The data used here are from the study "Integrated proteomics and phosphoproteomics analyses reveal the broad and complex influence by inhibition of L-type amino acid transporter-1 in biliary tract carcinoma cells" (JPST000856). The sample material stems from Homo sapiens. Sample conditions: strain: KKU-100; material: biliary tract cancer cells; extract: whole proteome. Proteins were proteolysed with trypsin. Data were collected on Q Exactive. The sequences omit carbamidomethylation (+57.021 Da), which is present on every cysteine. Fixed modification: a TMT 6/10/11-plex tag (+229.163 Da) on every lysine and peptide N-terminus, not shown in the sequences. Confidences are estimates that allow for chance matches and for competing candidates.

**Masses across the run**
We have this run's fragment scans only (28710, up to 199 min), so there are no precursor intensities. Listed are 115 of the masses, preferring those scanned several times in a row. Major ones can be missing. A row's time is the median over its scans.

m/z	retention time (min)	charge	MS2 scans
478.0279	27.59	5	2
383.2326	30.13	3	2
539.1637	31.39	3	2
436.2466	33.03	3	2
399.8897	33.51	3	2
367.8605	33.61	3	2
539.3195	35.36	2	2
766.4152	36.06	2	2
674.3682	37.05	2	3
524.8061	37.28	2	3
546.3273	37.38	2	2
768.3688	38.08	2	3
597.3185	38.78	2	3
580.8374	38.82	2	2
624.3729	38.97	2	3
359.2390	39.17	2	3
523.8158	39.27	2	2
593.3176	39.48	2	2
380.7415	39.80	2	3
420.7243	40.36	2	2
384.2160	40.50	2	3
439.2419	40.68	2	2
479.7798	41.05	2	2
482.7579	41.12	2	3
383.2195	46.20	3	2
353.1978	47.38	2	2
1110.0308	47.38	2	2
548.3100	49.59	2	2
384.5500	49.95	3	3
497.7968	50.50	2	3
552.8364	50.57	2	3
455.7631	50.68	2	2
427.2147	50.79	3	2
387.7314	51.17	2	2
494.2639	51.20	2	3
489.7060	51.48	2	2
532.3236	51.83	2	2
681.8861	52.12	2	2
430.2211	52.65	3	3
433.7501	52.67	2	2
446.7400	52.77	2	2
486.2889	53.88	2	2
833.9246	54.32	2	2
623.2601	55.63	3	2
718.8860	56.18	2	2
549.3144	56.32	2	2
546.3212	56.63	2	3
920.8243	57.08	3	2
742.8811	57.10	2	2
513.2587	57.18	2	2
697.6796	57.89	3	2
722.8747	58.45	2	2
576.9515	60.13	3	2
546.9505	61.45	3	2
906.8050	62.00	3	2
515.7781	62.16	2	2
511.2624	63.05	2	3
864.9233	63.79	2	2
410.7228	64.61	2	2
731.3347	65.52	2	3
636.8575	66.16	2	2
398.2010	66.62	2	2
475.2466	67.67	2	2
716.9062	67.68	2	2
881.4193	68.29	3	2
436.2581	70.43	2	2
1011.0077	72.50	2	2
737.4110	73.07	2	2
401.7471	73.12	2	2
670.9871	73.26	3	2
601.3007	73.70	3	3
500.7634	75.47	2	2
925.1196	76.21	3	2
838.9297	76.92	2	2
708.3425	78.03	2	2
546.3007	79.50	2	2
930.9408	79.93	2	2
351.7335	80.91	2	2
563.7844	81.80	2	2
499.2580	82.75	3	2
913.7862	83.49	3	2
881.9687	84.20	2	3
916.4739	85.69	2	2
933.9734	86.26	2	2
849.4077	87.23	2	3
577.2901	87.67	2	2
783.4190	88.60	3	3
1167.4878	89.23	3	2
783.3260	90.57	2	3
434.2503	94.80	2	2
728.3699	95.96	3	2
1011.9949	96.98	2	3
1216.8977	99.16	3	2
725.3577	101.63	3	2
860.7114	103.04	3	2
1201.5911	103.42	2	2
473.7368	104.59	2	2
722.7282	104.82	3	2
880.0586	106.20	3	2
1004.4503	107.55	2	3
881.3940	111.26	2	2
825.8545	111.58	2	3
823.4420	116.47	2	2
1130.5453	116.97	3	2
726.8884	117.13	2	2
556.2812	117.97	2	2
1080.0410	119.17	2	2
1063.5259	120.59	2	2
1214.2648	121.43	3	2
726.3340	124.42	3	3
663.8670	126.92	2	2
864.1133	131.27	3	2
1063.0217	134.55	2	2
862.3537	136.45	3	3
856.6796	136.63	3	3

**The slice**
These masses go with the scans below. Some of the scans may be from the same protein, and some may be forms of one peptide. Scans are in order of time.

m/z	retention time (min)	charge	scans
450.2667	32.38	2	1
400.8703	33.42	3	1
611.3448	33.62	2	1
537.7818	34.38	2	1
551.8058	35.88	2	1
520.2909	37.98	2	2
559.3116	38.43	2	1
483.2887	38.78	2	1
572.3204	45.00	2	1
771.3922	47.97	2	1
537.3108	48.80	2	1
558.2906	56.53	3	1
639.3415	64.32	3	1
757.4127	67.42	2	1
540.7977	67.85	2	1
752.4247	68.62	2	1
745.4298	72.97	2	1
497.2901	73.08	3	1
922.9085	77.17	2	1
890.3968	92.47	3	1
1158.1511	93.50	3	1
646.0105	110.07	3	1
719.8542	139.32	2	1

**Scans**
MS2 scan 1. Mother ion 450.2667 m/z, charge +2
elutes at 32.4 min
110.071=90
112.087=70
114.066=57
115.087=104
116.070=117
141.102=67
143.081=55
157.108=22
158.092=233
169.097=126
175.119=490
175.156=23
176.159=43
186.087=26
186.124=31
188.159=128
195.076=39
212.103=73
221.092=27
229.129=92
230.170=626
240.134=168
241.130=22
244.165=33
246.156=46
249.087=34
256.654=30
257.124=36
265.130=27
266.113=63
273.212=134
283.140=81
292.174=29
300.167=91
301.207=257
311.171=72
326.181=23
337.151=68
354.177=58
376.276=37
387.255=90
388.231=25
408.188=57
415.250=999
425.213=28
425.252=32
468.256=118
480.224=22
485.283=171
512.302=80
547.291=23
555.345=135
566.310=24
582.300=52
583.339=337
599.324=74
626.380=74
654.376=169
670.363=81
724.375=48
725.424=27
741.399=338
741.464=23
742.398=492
Assignments: 175.119 [y1 +R] | 246.156 [y2 +A] | 388.231 [y4 +AA] | 485.283 [y5 +P] | 599.324 [y6 +N] | 300.167 [y6 2+] | 301.207 [b1 +A] | 415.250 [b2 +N] | 512.302 [b3 +P] | 583.339 [b4 +A] | 654.376 [b5 +A] | 157.108 [y1-H2O] | 158.092 [y1-NH3] | 229.129 [y2-NH3] | 468.256 [y5-NH3] | 582.300 [y6-NH3] | 566.310 [b4-NH3] | 273.212 [a1] | 387.255 [a2] | 555.345 [a4] | 626.380 [a5] | 115.087 [int(AA-CO)] | 141.102 [int(PA-CO)] | 143.081 [int(AA)] | 169.097 [int(PA)] | 212.103 [int(NP)] | 240.134 [int(PAA)] | 283.140 [int(NPA)] | 311.171 [int(PAAA)] | 354.177 [int(NPAA)] | 112.087 [imm(R-NH3)] | 230.170 [intact tag]
Hits:
1. ANPAAAR	0.99
Protein: Treacle protein (TCOF1, Q13428)

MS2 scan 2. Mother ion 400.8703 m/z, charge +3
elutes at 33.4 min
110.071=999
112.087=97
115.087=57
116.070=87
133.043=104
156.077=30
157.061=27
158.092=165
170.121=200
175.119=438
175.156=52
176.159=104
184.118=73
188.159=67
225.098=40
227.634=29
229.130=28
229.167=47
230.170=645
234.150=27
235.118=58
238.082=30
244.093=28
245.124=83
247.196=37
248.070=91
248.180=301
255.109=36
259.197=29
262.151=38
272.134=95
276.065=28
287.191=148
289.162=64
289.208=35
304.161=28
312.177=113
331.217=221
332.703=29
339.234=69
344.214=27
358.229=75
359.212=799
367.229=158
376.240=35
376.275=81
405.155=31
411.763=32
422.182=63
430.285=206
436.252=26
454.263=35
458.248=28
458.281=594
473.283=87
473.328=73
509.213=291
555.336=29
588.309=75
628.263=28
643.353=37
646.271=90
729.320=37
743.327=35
Assignments: 175.119 [y1 +R] | 262.151 [y2 +S] | 422.182 [y3 +C] | 509.213 [y4 +S] | 255.109 [y4 2+] | 646.271 [y5 +H] | 743.327 [y6 +P] | 359.212 [b1 +E] | 458.281 [b2 +V] | 555.336 [b3 +P] | 158.092 [y1-NH3] | 245.124 [y2-NH3] | 405.155 [y3-NH3] | 628.263 [y5-H2O] | 331.217 [a1] | 430.285 [a2] | 225.098 [int(HS)] | 235.118 [int(PH)] | 248.070 [int(SC)] | 110.071 [imm(H)] | 112.087 [imm(R-NH3)] | 133.043 [imm(C(cam))] | 230.170 [intact tag]
Hits:
1. EVPHSCSR	0.99
Protein: Solute carrier family 22 member 4 (SLC22A4, Q9H015)

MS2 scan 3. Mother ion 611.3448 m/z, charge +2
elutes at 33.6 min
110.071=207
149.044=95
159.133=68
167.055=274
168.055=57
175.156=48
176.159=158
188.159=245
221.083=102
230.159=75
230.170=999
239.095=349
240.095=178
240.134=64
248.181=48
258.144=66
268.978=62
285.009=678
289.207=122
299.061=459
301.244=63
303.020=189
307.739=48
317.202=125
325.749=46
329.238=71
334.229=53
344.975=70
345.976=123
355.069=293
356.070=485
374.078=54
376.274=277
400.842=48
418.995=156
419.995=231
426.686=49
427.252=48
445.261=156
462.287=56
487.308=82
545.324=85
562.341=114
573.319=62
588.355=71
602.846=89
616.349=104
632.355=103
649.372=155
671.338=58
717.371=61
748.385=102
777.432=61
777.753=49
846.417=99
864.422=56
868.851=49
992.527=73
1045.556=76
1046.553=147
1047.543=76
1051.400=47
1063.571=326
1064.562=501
Assignments: 376.274 [y1 +K] | 562.341 [y3 +GE] | 649.372 [y4 +S] | 777.432 [y5 +Q] | 317.202 [b1 +S] | 445.261 [b2 +Q] | 573.319 [b3 +Q] | 717.371 [b5 +SG] | 846.417 [b6 +E] | 487.308 [y2-H2O] | 427.252 [b2-H2O] | 289.207 [a1] | 545.324 [a3] | 230.170 [intact tag]
Hits:
1. SQQSGEK	0.99
Protein: Zinc finger protein 143 (ZNF143, P52747)

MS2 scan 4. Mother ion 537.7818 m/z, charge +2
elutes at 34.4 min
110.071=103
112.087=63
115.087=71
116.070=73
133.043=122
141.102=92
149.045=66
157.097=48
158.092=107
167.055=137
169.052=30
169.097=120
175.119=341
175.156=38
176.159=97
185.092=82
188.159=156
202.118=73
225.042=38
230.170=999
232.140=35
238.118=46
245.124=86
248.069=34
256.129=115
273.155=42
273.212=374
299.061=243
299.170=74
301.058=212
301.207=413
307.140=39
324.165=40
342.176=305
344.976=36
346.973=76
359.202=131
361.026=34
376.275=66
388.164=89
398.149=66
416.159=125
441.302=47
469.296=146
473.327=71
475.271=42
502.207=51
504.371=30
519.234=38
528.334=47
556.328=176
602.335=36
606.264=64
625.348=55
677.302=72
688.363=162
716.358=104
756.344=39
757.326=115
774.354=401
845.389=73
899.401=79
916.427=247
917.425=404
Assignments: 175.119 [y1 +R] | 359.202 [y3 +PS] | 519.234 [y4 +C] | 606.264 [y5 +S] | 677.302 [y6 +A] | 774.354 [y7 +P] | 301.207 [b1 +A] | 469.296 [b3 +PA] | 556.328 [b4 +S] | 716.358 [b5 +C] | 158.092 [y1-NH3] | 245.124 [y2-NH3] | 342.176 [y3-NH3] | 502.207 [y4-NH3] | 756.344 [y7-H2O] | 757.326 [y7-NH3] | 273.212 [a1] | 441.302 [a3] | 528.334 [a4] | 688.363 [a5] | 238.118 [int(PAS-H2O)] | 256.129 [int(PAS)] | 416.159 [int(PASC)] | 112.087 [imm(R-NH3)] | 133.043 [imm(C(cam))] | 230.170 [intact tag]
Hits:
1. APASCPSR	0.99
Protein: R3H and coiled-coil domain-containing protein 1 (R3HCC1, Q9Y3T6)

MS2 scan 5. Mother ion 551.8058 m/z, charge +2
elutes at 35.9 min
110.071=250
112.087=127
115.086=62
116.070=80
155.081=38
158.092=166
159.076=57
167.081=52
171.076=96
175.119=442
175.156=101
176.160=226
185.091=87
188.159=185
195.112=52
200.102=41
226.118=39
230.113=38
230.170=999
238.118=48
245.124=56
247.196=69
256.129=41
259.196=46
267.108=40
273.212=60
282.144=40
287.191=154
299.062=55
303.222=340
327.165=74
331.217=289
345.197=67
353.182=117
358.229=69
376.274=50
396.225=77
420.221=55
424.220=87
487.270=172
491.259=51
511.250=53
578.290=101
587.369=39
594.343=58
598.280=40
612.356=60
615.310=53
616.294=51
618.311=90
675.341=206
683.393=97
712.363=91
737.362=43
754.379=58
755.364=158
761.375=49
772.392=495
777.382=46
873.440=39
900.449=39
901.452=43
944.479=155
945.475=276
Assignments: 175.119 [y1 +R] | 420.221 [y4 +ASS] | 491.259 [y5 +A] | 578.290 [y6 +S] | 675.341 [y7 +P] | 772.392 [y8 +P] | 331.217 [b1 +T] | 612.356 [b4 +PPS] | 683.393 [b5 +A] | 158.092 [y1-NH3] | 245.124 [y2-NH3] | 754.379 [y8-H2O] | 755.364 [y8-NH3] | 594.343 [b4-H2O] | 303.222 [a1] | 230.113 [int(SAA)] | 238.118 [int(PSA-H2O)] | 256.129 [int(PSA)] | 282.144 [int(PPS)] | 327.165 [int(PSAA)] | 353.182 [int(PPSA)] | 424.220 [int(PPSAA)] | 511.250 [int(PPSAAS)] | 112.087 [imm(R-NH3)] | 230.170 [intact tag]
Hits:
1. TPPSAASSR	0.99
Protein: NHS-like protein 1 (NHSL1, Q5SYE7)

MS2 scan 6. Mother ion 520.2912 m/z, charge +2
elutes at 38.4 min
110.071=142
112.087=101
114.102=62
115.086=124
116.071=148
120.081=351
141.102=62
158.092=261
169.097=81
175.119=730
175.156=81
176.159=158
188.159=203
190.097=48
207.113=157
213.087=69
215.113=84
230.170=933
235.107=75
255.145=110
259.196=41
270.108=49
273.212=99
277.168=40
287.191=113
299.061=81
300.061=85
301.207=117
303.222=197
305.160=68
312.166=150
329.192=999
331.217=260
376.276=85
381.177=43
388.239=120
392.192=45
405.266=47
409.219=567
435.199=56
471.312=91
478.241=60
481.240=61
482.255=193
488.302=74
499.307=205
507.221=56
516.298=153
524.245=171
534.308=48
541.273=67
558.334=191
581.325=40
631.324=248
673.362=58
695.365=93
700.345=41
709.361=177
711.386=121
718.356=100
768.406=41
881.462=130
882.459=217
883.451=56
Assignments: 175.119 [y1 +R] | 329.192 [y3 +GP] | 541.273 [y5 +PD] | 709.361 [y7 +PA] | 331.217 [b1 +T] | 499.307 [b3 +PA] | 711.386 [b5 +PD] | 768.406 [b6 +G] | 158.092 [y1-NH3] | 255.145 [y2-NH3] | 312.166 [y3-NH3] | 524.245 [y5-NH3] | 303.222 [a1] | 471.312 [a3] | 270.108 [int(PDG)] | 381.177 [int(PAPD)] | 112.087 [imm(R-NH3)] | 230.170 [intact tag]
Hits:
1. TPAPDGPR	0.98
Protein: Patatin-like phospholipase domain-containing protein 6 (PNPLA6, Q8IY17)

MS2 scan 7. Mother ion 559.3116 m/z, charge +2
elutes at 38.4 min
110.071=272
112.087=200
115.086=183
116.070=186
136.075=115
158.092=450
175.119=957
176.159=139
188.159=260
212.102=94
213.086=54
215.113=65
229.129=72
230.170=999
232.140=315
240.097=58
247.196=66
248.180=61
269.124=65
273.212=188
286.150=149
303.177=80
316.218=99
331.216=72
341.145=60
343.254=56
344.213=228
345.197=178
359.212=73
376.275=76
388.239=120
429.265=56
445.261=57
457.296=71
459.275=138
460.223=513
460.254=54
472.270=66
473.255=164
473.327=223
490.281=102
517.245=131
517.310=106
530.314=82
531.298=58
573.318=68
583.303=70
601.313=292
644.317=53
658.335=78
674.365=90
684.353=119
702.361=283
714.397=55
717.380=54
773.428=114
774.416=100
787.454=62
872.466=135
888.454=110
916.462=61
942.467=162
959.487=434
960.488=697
Assignments: 175.119 [y1 +R] | 303.177 [y3 +GA] | 517.310 [y5 +TI] | 773.428 [y7 +QQ] | 345.197 [b1 +N(deam)] | 473.255 [b2 +Q] | 601.313 [b3 +Q] | 702.361 [b4 +T] | 872.466 [b6 +IG] | 158.092 [y1-NH3] | 229.129 [y2-NH3] | 286.150 [y3-NH3] | 583.303 [b3-H2O] | 684.353 [b4-H2O] | 445.261 [a2] | 573.318 [a3] | 674.365 [a4] | 112.087 [imm(R-NH3)] | 230.170 [intact tag]
Hits:
1. N(deam)QQTIGAR	0.75
2. NQ(deam)QTIGAR	0.15
3. NQQ(deam)TIGAR	0.05
Protein: eIF5-mimic protein 2 (BZW1, Q7L1Q6)

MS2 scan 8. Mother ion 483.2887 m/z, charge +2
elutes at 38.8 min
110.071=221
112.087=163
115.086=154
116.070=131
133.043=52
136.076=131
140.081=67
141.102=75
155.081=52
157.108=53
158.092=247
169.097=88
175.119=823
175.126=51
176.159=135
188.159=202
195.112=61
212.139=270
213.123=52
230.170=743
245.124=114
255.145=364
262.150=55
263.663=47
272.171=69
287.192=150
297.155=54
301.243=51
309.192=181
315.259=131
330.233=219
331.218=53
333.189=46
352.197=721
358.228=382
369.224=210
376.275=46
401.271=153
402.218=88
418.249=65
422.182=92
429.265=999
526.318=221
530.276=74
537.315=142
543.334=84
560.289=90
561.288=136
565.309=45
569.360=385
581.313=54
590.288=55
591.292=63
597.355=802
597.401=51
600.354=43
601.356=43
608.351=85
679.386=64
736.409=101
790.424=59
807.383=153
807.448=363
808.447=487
Assignments: 175.119 [y1 +R] | 272.171 [y2 +P] | 369.224 [y3 +P] | 537.315 [y5 +PA] | 608.351 [y6 +A] | 679.386 [y7 +A] | 287.192 [b1 +G] | 358.228 [b2 +A] | 429.265 [b3 +A] | 526.318 [b4 +P] | 597.355 [b5 +A] | 157.108 [y1-H2O] | 158.092 [y1-NH3] | 255.145 [y2-NH3] | 352.197 [y3-NH3] | 330.233 [a2] | 401.271 [a3] | 569.360 [a5] | 141.102 [int(AP-CO)] | 169.097 [int(AP)] | 195.112 [int(PP)] | 112.087 [imm(R-NH3)] | 230.170 [intact tag]
Hits:
1. GAAPAPPR	0.99
Protein: Treacle protein (TCOF1, Q13428)

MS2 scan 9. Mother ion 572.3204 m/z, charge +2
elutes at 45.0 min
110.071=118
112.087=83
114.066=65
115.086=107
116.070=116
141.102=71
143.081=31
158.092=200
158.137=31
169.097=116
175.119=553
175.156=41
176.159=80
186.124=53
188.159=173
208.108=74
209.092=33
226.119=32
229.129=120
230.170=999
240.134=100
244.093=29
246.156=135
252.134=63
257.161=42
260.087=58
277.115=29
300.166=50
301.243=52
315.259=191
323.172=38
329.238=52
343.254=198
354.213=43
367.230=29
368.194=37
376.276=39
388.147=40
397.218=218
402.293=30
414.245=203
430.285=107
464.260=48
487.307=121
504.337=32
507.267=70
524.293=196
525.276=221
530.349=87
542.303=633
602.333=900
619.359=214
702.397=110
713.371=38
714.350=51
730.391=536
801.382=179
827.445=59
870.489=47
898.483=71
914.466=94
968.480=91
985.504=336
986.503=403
Assignments: 175.119 [y1 +R] | 246.156 [y2 +A] | 414.245 [y4 +PA] | 542.303 [y5 +Q] | 714.350 [y7 +GD] | 801.382 [y8 +S] | 343.254 [b1 +L] | 430.285 [b2 +S] | 487.307 [b3 +G] | 602.333 [b4 +D] | 730.391 [b5 +Q] | 827.445 [b6 +P] | 898.483 [b7 +A] | 158.092 [y1-NH3] | 229.129 [y2-NH3] | 300.166 [y3-NH3] | 397.218 [y4-NH3] | 525.276 [y5-NH3] | 713.371 [b5-NH3] | 315.259 [a1] | 402.293 [a2] | 702.397 [a5] | 870.489 [a7] | 115.086 [int(AA-CO)] | 141.102 [int(PA-CO)] | 143.081 [int(AA)] | 169.097 [int(PA)] | 226.119 [int(QP)] | 240.134 [int(PAA)] | 244.093 [int(DQ)] | 260.087 [int(SGD)] | 368.194 [int(QPAA)] | 388.147 [int(SGDQ)] | 112.087 [imm(R-NH3)] | 230.170 [intact tag]
Hits:
1. LSGDQPAAR	0.99
Protein: Treacle protein (TCOF1, Q13428)

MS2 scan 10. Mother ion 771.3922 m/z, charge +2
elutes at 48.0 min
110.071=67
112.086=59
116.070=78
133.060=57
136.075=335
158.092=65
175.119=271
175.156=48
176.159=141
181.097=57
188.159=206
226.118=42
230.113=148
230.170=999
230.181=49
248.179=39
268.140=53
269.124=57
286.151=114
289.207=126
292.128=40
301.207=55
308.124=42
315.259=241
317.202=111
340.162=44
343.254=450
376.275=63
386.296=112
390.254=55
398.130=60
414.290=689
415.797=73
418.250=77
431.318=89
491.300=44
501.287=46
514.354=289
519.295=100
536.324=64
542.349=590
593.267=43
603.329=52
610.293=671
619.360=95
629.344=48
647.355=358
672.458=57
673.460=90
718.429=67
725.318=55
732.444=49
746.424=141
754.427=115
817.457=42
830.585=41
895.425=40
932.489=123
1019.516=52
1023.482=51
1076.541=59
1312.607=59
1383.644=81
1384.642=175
Assignments: 175.119 [y1 +R] | 610.293 [y5] | 725.318 [y6 +D] | 895.425 [y8 +VA] | 1023.482 [y9 +Q] | 317.202 [b1 +S] | 418.250 [b2 +T] | 519.295 [b3 +T] | 647.355 [b4 +Q] | 746.424 [b5 +V] | 817.457 [b6 +A] | 932.489 [b7 +D] | 1019.516 [b8 +S] | 1076.541 [b9 +G] | 158.092 [y1-NH3] | 286.151 [y2-NH3] | 593.267 [y5-NH3] | 501.287 [b3-H2O] | 629.344 [b4-H2O] | 289.207 [a1] | 390.254 [a2] | 491.300 [a3] | 619.360 [a4] | 718.429 [a5] | 308.124 [int(SGY)] | 112.086 [imm(R-NH3)] | 136.075 [imm(Y)] | 230.170 [intact tag]
Hits:
1. STTQVADSGYQR	0.99
Protein: Exocyst complex component 4 (EXOC4, Q96A65)

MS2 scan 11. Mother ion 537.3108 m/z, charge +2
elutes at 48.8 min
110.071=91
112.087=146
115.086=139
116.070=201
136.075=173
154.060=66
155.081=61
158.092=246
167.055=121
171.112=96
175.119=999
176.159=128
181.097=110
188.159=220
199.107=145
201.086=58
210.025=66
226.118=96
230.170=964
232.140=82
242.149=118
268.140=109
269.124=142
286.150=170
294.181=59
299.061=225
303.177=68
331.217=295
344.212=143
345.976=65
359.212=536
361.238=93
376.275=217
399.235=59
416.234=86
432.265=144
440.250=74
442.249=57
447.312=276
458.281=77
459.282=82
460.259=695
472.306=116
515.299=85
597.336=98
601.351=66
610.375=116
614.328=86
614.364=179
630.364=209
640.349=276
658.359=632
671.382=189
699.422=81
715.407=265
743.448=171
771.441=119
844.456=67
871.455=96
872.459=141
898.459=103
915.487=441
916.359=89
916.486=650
Assignments: 175.119 [y1 +R] | 303.177 [y2 +Q] | 614.364 [y5 +PTL] | 715.407 [y6 +T] | 359.212 [b1 +E] | 460.259 [b2 +T] | 658.359 [b4 +PT] | 771.441 [b5 +L] | 158.092 [y1-NH3] | 286.150 [y2-NH3] | 399.235 [y3-NH3] | 597.336 [y5-NH3] | 442.249 [b2-H2O] | 640.349 [b4-H2O] | 331.217 [a1] | 432.265 [a2] | 630.364 [a4] | 743.448 [a5] | 440.250 [int(PTLQ)] | 112.087 [imm(R-NH3)] | 230.170 [intact tag]
Hits:
1. ETPTLQR	0.95
Protein: Patatin-like phospholipase domain-containing protein 6 (PNPLA6, Q8IY17)

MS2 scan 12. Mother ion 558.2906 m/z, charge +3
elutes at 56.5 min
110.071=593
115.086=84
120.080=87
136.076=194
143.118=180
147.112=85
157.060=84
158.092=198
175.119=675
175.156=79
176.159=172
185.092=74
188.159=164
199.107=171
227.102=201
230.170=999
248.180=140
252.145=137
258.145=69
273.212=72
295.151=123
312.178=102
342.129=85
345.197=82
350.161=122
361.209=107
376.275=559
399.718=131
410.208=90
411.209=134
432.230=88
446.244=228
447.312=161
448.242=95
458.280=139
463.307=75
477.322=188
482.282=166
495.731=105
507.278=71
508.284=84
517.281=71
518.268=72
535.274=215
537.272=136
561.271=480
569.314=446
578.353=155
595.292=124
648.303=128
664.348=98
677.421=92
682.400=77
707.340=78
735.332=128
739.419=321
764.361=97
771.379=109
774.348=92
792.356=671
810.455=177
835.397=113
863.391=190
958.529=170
Assignments: 175.119 [y1 +R] | 312.178 [y2 +H] | 482.282 [y4 +GL] | 569.314 [y5 +S] | 682.400 [y6 +L] | 739.419 [y7 +G] | 810.455 [y8 +A] | 446.244 [b2 +SE] | 561.271 [b3 +D] | 648.303 [b4 +S] | 735.332 [b5 +S] | 792.356 [b6 +G] | 863.391 [b7 +A] | 158.092 [y1-NH3] | 295.151 [y2-NH3] | 361.209 [y7-H2O 2+] | 774.348 [b6-H2O] | 707.340 [a5] | 764.361 [a6] | 835.397 [a7] | 258.145 [int(GLS)] | 110.071 [imm(H)] | 230.170 [intact tag]
Hits:
1. SEDSSGAAGLSGLHR	0.90
Protein: Protein polybromo-1 (PBRM1, Q86U86)

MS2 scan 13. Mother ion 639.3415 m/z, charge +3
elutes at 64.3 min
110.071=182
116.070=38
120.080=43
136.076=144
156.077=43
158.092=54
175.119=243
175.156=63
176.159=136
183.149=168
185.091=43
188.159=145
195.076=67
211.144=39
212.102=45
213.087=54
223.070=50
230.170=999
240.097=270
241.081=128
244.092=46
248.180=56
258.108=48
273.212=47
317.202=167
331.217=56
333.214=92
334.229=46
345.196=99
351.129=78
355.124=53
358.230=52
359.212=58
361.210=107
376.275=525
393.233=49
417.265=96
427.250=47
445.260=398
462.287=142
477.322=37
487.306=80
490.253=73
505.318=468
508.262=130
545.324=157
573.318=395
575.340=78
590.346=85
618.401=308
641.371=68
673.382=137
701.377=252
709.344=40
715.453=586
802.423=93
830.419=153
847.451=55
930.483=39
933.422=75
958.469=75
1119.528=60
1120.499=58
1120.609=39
Assignments: 376.275 [y1 +K] | 505.318 [y2 +E] | 618.401 [y3 +L] | 715.453 [y4 +P] | 358.230 [y4 2+] | 317.202 [b1 +S] | 445.260 [b2 +Q] | 573.318 [b3 +Q] | 701.377 [b4 +Q] | 830.419 [b5 +E] | 958.469 [b6 +Q] | 487.306 [y2-H2O] | 427.250 [b2-H2O] | 417.265 [a2] | 545.324 [a3] | 673.382 [a4] | 802.423 [a5] | 930.483 [a6] | 183.149 [int(PL-CO)] | 185.091 [int(DP-CO)] | 211.144 [int(PL)] | 213.087 [int(DP)] | 240.097 [int(QE-H2O)] | 244.092 [int(QD)] | 258.108 [int(QE)] | 230.170 [intact tag]
Hits:
1. SQQQEQQDPLEK	0.99
Protein: Cytoplasmic polyadenylation element-binding protein 4 (CPEB4, Q17RY0)

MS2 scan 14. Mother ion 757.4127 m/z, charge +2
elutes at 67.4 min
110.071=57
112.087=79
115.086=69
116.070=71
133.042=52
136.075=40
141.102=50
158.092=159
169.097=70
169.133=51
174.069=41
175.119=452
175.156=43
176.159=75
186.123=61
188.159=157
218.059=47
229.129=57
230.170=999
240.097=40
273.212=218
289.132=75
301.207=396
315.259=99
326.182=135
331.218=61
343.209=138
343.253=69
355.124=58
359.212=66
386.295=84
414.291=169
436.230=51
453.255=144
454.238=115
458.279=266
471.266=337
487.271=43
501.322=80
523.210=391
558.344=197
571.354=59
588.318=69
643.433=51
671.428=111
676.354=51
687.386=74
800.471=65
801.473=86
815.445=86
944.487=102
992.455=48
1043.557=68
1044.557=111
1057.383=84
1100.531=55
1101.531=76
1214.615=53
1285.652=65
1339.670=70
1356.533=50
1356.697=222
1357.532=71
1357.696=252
Assignments: 175.119 [y1 +R] | 343.209 [y3 +PA] | 471.266 [y4 +Q] | 1100.531 [y10] | 301.207 [b1 +A] | 414.291 [b2 +I] | 501.322 [b3 +S] | 558.344 [b4 +G] | 671.428 [b5 +L] | 800.471 [b6 +E] | 1043.557 [b8 +QD] | 158.092 [y1-NH3] | 229.129 [y2-NH3] | 326.182 [y3-NH3] | 453.255 [y4-H2O] | 454.238 [y4-NH3] | 273.212 [a1] | 386.295 [a2] | 643.433 [a5] | 112.087 [imm(R-NH3)] | 230.170 [intact tag]
Hits:
1. AISGLEQDQPAR	0.99
Protein: Zinc finger protein ZPR1 (ZPR1, O75312)

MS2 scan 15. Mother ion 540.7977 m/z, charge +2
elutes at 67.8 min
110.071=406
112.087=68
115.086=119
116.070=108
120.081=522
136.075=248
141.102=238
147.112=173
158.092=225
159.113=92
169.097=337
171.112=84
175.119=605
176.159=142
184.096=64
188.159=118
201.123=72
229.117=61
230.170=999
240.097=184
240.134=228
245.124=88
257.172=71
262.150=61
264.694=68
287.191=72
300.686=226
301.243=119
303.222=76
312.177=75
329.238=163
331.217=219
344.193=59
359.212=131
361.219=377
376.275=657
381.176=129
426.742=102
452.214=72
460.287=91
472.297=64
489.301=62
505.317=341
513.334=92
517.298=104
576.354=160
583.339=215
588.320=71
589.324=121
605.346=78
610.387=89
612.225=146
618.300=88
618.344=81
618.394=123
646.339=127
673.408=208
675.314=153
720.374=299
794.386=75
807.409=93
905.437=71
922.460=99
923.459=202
Assignments: 175.119 [y1 +R] | 361.219 [y3 +SV] | 329.238 [b1 +V] | 605.346 [b3 +FE] | 720.374 [b4 +D] | 807.409 [b5 +S] | 158.092 [y1-NH3] | 344.193 [y3-NH3] | 301.243 [a1] | 112.087 [imm(R-NH3)] | 120.081 [imm(F)] | 230.170 [intact tag]
Hits:
1. VFEDSVR	0.95
Protein: Inositol polyphosphate 5-phosphatase OCRL (OCRL, Q01968)

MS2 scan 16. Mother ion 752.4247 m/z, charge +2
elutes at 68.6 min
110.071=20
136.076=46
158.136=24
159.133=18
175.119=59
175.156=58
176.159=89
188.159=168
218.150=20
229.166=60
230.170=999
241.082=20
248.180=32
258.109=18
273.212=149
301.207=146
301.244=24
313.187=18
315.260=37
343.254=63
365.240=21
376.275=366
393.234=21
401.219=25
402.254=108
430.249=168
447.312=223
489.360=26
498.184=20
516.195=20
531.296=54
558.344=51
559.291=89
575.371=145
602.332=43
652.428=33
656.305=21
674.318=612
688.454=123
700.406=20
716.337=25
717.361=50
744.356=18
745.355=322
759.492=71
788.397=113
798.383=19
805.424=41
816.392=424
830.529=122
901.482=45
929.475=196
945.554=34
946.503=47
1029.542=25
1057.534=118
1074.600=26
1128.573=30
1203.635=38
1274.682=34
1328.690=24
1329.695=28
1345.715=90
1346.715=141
Assignments: 376.275 [y1 +K] | 447.312 [y2 +A] | 575.371 [y3 +Q] | 688.454 [y4 +L] | 759.492 [y5 +A] | 830.529 [y6 +A] | 945.554 [y7 +D] | 1074.600 [y8 +E] | 1203.635 [y9 +E] | 301.207 [b1 +A] | 430.249 [b2 +E] | 559.291 [b3 +E] | 674.318 [b4 +D] | 745.355 [b5 +A] | 816.392 [b6 +A] | 929.475 [b7 +L] | 1057.534 [b8 +Q] | 1128.573 [b9 +A] | 558.344 [y3-NH3] | 656.305 [b4-H2O] | 798.383 [b6-H2O] | 273.212 [a1] | 402.254 [a2] | 531.296 [a3] | 717.361 [a5] | 788.397 [a6] | 901.482 [a7] | 1029.542 [a8] | 258.109 [int(DAA)] | 313.187 [int(ALQ)] | 230.170 [intact tag]
Hits:
1. AEEDAALQAK	0.99
Protein: Treacle protein (TCOF1, Q13428)

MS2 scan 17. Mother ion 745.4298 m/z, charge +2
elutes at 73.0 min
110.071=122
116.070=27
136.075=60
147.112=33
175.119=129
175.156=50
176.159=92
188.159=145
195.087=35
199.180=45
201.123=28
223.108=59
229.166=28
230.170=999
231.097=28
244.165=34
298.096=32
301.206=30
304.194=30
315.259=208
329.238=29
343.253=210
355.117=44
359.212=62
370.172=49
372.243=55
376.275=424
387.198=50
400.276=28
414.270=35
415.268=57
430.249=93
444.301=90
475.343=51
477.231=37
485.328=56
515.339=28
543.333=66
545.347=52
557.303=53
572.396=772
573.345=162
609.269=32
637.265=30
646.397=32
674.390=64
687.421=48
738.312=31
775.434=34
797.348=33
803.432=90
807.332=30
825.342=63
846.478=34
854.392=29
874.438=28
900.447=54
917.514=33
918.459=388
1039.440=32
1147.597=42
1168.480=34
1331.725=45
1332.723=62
Assignments: 376.275 [y1 +K] | 475.343 [y2 +V] | 572.396 [y3 +P] | 687.421 [y4 +D] | 917.514 [y6 +TE] | 1147.597 [y8 +TE] | 343.253 [b1 +I] | 444.301 [b2 +T] | 573.345 [b3 +E] | 674.390 [b4 +T] | 803.432 [b5 +E] | 918.459 [b6 +D] | 900.447 [b6-H2O] | 315.259 [a1] | 545.347 [a3] | 646.397 [a4] | 775.434 [a5] | 231.097 [int(TE)] | 230.170 [intact tag]
Hits:
1. ITETEDPVK	0.99
Protein: CTP synthase 2 (CTPS2, Q9NRF8)

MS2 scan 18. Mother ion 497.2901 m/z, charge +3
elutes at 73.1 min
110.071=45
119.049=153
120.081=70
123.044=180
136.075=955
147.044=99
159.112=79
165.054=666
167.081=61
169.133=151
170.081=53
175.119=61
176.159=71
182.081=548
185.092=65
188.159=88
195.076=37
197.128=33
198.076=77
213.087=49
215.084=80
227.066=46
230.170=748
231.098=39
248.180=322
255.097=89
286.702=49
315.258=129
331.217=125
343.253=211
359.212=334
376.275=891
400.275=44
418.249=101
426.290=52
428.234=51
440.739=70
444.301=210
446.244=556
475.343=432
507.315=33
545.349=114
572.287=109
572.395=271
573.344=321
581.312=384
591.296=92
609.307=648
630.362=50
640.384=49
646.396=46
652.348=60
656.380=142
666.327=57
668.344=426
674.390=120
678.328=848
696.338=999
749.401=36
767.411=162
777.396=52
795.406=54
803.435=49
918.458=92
The same neutral mass as scan 17, in a different charge state and at about the same time. Shared peaks include scan 17's b2, b3, b4, b5, b6, y1, y2 and y3.
Assignments: 376.275 [y1 +K] | 475.343 [y2 +V] | 572.395 [y3 +P] | 286.702 [y3 2+] | 343.253 [b1 +I] | 444.301 [b2 +T] | 573.344 [b3 +E] | 674.390 [b4 +T] | 803.435 [b5 +E] | 918.458 [b6 +D] | 426.290 [b2-H2O] | 656.380 [b4-H2O] | 315.258 [a1] | 545.349 [a3] | 646.396 [a4] | 230.170 [intact tag]
Hits:
1. ITETEDPVK	0.99
Protein: CTP synthase 2 (CTPS2, Q9NRF8)

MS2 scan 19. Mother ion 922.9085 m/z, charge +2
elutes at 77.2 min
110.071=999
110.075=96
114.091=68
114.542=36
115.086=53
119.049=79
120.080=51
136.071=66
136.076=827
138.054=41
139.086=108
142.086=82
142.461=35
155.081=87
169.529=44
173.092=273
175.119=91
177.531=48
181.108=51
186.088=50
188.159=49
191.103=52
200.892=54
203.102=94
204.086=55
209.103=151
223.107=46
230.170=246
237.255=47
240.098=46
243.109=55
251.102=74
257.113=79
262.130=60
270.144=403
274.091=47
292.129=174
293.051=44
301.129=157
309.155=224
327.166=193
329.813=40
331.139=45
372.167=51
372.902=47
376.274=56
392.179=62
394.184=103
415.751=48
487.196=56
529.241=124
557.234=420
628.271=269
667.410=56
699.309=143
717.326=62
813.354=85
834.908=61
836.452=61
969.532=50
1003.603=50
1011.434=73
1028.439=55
Assignments: -
Hits: unknown

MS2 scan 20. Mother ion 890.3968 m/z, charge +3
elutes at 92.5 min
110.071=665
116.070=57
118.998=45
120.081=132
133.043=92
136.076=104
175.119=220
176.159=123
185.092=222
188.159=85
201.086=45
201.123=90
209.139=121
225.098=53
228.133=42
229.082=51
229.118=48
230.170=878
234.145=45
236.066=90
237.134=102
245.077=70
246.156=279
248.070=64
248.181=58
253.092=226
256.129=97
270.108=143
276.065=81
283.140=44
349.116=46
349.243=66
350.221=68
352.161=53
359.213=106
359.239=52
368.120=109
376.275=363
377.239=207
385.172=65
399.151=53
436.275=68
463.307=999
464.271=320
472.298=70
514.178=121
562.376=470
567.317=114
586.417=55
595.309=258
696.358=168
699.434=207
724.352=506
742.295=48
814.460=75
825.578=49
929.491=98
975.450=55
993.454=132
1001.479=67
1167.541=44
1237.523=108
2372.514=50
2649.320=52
Assignments: 376.275 [y1 +K] | 463.307 [y2 +S] | 562.376 [y3 +V] | 699.434 [y4 +H] | 350.221 [y4 2+] | 814.460 [y5 +D] | 929.491 [y6 +N(deam)] | 377.239 [b1 +F] | 464.271 [b2 +S] | 595.309 [b3 +M] | 724.352 [b4 +E] | 993.454 [b7 +PGD] | 1237.523 [b9 +ED] | 975.450 [b7-H2O] | 349.243 [a1] | 436.275 [a2] | 567.317 [a3] | 696.358 [a4] | 201.123 [int(DL-CO)] | 209.139 [int(HV-CO)] | 225.098 [int(DH-CO)] | 229.118 [int(DL)] | 237.134 [int(HV)] | 245.077 [int(DE)] | 248.070 [int(DC-CO)] | 253.092 [int(DH)] | 270.108 [int(PGD)] | 276.065 [int(DC)] | 352.161 [int(DHV)] | 368.120 [int(N(deam)DH)] | 399.151 [int(EPGD)] | 514.178 [int(PGDED)] | 110.071 [imm(H)] | 120.081 [imm(F)] | 133.043 [imm(C(cam))] | 230.170 [intact tag]
Hits:
1. FSMEPGDEDLDCDN(deam)DHVSK	0.90
Protein: Transcription cofactor vestigial-like protein 4 (VGLL4, Q14135)

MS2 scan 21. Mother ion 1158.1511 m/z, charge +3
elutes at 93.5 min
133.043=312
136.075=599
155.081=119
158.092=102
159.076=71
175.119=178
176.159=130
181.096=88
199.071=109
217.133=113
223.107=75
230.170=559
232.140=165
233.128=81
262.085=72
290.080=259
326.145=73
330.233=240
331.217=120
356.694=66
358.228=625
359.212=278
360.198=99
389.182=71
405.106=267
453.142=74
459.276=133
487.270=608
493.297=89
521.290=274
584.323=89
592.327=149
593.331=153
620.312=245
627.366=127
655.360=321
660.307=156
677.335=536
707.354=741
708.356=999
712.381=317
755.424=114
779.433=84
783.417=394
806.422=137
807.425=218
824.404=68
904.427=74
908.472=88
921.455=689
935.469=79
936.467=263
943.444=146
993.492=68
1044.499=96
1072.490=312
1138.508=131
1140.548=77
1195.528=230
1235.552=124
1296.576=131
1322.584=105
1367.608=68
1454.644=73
Assignments: 175.119 [y1 +R] | 232.140 [y2 +G] | 360.198 [y3 +Q] | 620.312 [y5 +PY] | 677.335 [y6 +G] | 824.404 [y7 +F] | 921.455 [y8 +P] | 1138.508 [y10 +GC] | 1195.528 [y11 +G] | 1296.576 [y12 +T] | 1367.608 [y13 +A] | 1454.644 [y14 +S] | 359.212 [b1 +E] | 487.270 [b2 +Q] | 584.323 [b3 +P] | 655.360 [b4 +A] | 712.381 [b5 +G] | 783.417 [b6 +A] | 943.444 [b7 +C] | 1072.490 [b8 +E] | 1235.552 [b9 +Y] | 1322.584 [b10 +S] | 158.092 [y1-NH3] | 660.307 [y6-NH3] | 904.427 [y8-NH3] | 331.217 [a1] | 459.276 [a2] | 627.366 [a4] | 755.424 [a6] | 1044.499 [a8] | 155.081 [int(GP)] | 159.076 [int(SA)] | 262.085 [int(CE-CO)] | 290.080 [int(CE)] | 389.182 [int(PYQ)] | 405.106 [int(CED)] | 453.142 [int(CEY)] | 133.043 [imm(C(cam))] | 136.075 [imm(Y)] | 230.170 [intact tag]
Hits:
1. EQPAGACEYSYCEDESATGGCPFGPYQGR	0.99
Protein: Patatin-like phospholipase domain-containing protein 6 (PNPLA6, Q8IY17)

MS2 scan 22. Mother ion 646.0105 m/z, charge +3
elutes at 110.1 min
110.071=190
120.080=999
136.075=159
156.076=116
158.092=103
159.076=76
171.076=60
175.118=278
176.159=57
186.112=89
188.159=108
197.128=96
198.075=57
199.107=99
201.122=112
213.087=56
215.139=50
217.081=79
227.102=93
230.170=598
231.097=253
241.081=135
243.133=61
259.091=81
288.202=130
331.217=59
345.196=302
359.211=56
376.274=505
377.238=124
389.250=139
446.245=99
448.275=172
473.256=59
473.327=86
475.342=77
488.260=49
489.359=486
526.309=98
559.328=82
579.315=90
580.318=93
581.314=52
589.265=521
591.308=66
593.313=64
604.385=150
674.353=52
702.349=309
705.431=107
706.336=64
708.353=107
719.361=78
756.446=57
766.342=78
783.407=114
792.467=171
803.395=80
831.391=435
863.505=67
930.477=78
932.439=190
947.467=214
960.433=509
Assignments: 376.274 [y1 +K] | 489.359 [y2 +L] | 604.385 [y3 +D] | 705.431 [y4 +T] | 792.467 [y5 +S] | 863.505 [y6 +A] | 345.196 [b1 +N(deam)] | 589.265 [b3 +ED] | 702.349 [b4 +L] | 831.391 [b5 +E] | 960.433 [b6 +E] | 446.245 [a2] | 674.353 [a4] | 803.395 [a5] | 932.439 [a6] | 230.170 [intact tag]
Hits:
1. N(deam)EDLEEIASTDLK	0.98
Protein: Immunoglobulin-binding protein 1 (IGBP1, P78318)

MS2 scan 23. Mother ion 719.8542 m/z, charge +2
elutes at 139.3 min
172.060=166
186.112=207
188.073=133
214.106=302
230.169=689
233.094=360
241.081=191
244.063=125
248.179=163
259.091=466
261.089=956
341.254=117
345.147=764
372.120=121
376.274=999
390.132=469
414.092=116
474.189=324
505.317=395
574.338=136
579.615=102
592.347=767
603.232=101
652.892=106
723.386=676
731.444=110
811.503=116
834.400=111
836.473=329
Assignments: -
Hits: no confident match

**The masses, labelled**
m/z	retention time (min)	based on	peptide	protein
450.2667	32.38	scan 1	ANPAAAR	TCOF1
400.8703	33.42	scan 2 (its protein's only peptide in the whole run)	EVPHSCSR	SLC22A4 (rests on one peptide)
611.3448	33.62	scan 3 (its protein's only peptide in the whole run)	SQQSGEK	ZNF143 (rests on one peptide)
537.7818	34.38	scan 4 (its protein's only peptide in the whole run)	APASCPSR	R3HCC1 (rests on one peptide)
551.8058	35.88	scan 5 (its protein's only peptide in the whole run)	TPPSAASSR	NHSL1 (rests on one peptide)
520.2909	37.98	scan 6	TPAPDGPR	PNPLA6
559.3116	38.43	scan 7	N(deam)QQTIGAR (site uncertain)	BZW1
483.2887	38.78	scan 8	GAAPAPPR	TCOF1
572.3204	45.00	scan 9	LSGDQPAAR	TCOF1
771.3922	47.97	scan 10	STTQVADSGYQR	EXOC4
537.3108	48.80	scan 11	ETPTLQR	PNPLA6
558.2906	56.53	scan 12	SEDSSGAAGLSGLHR	PBRM1
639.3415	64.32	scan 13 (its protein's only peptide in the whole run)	SQQQEQQDPLEK	CPEB4 (rests on one peptide)
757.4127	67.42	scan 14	AISGLEQDQPAR	ZPR1
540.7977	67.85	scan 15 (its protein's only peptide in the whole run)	VFEDSVR	OCRL (rests on one peptide)
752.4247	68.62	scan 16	AEEDAALQAK	TCOF1
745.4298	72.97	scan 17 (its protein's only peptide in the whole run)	ITETEDPVK	CTPS2 (rests on one peptide)
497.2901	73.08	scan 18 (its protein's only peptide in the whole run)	ITETEDPVK	CTPS2 (rests on one peptide)
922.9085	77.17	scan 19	unlabelled	-
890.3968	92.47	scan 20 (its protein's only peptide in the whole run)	FSMEPGDEDLDCDN(deam)DHVSK	VGLL4 (rests on one peptide)
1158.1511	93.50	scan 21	EQPAGACEYSYCEDESATGGCPFGPYQGR	PNPLA6
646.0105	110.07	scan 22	N(deam)EDLEEIASTDLK	IGBP1
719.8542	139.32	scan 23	unlabelled	-

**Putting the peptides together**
- Scans 1, 8, 9 and 16: 4 peptides of Treacle protein (TCOF1, Q13428). These scans cover residues 65-74, 450-457, 792-798 and 1349-1357 of its 1488 residues.
- Scans 6, 11 and 21: 3 peptides of Patatin-like phospholipase domain-containing protein 6 (PNPLA6, Q8IY17). These scans cover residues 88-95, 154-160 and 471-499 of its 1375 residues.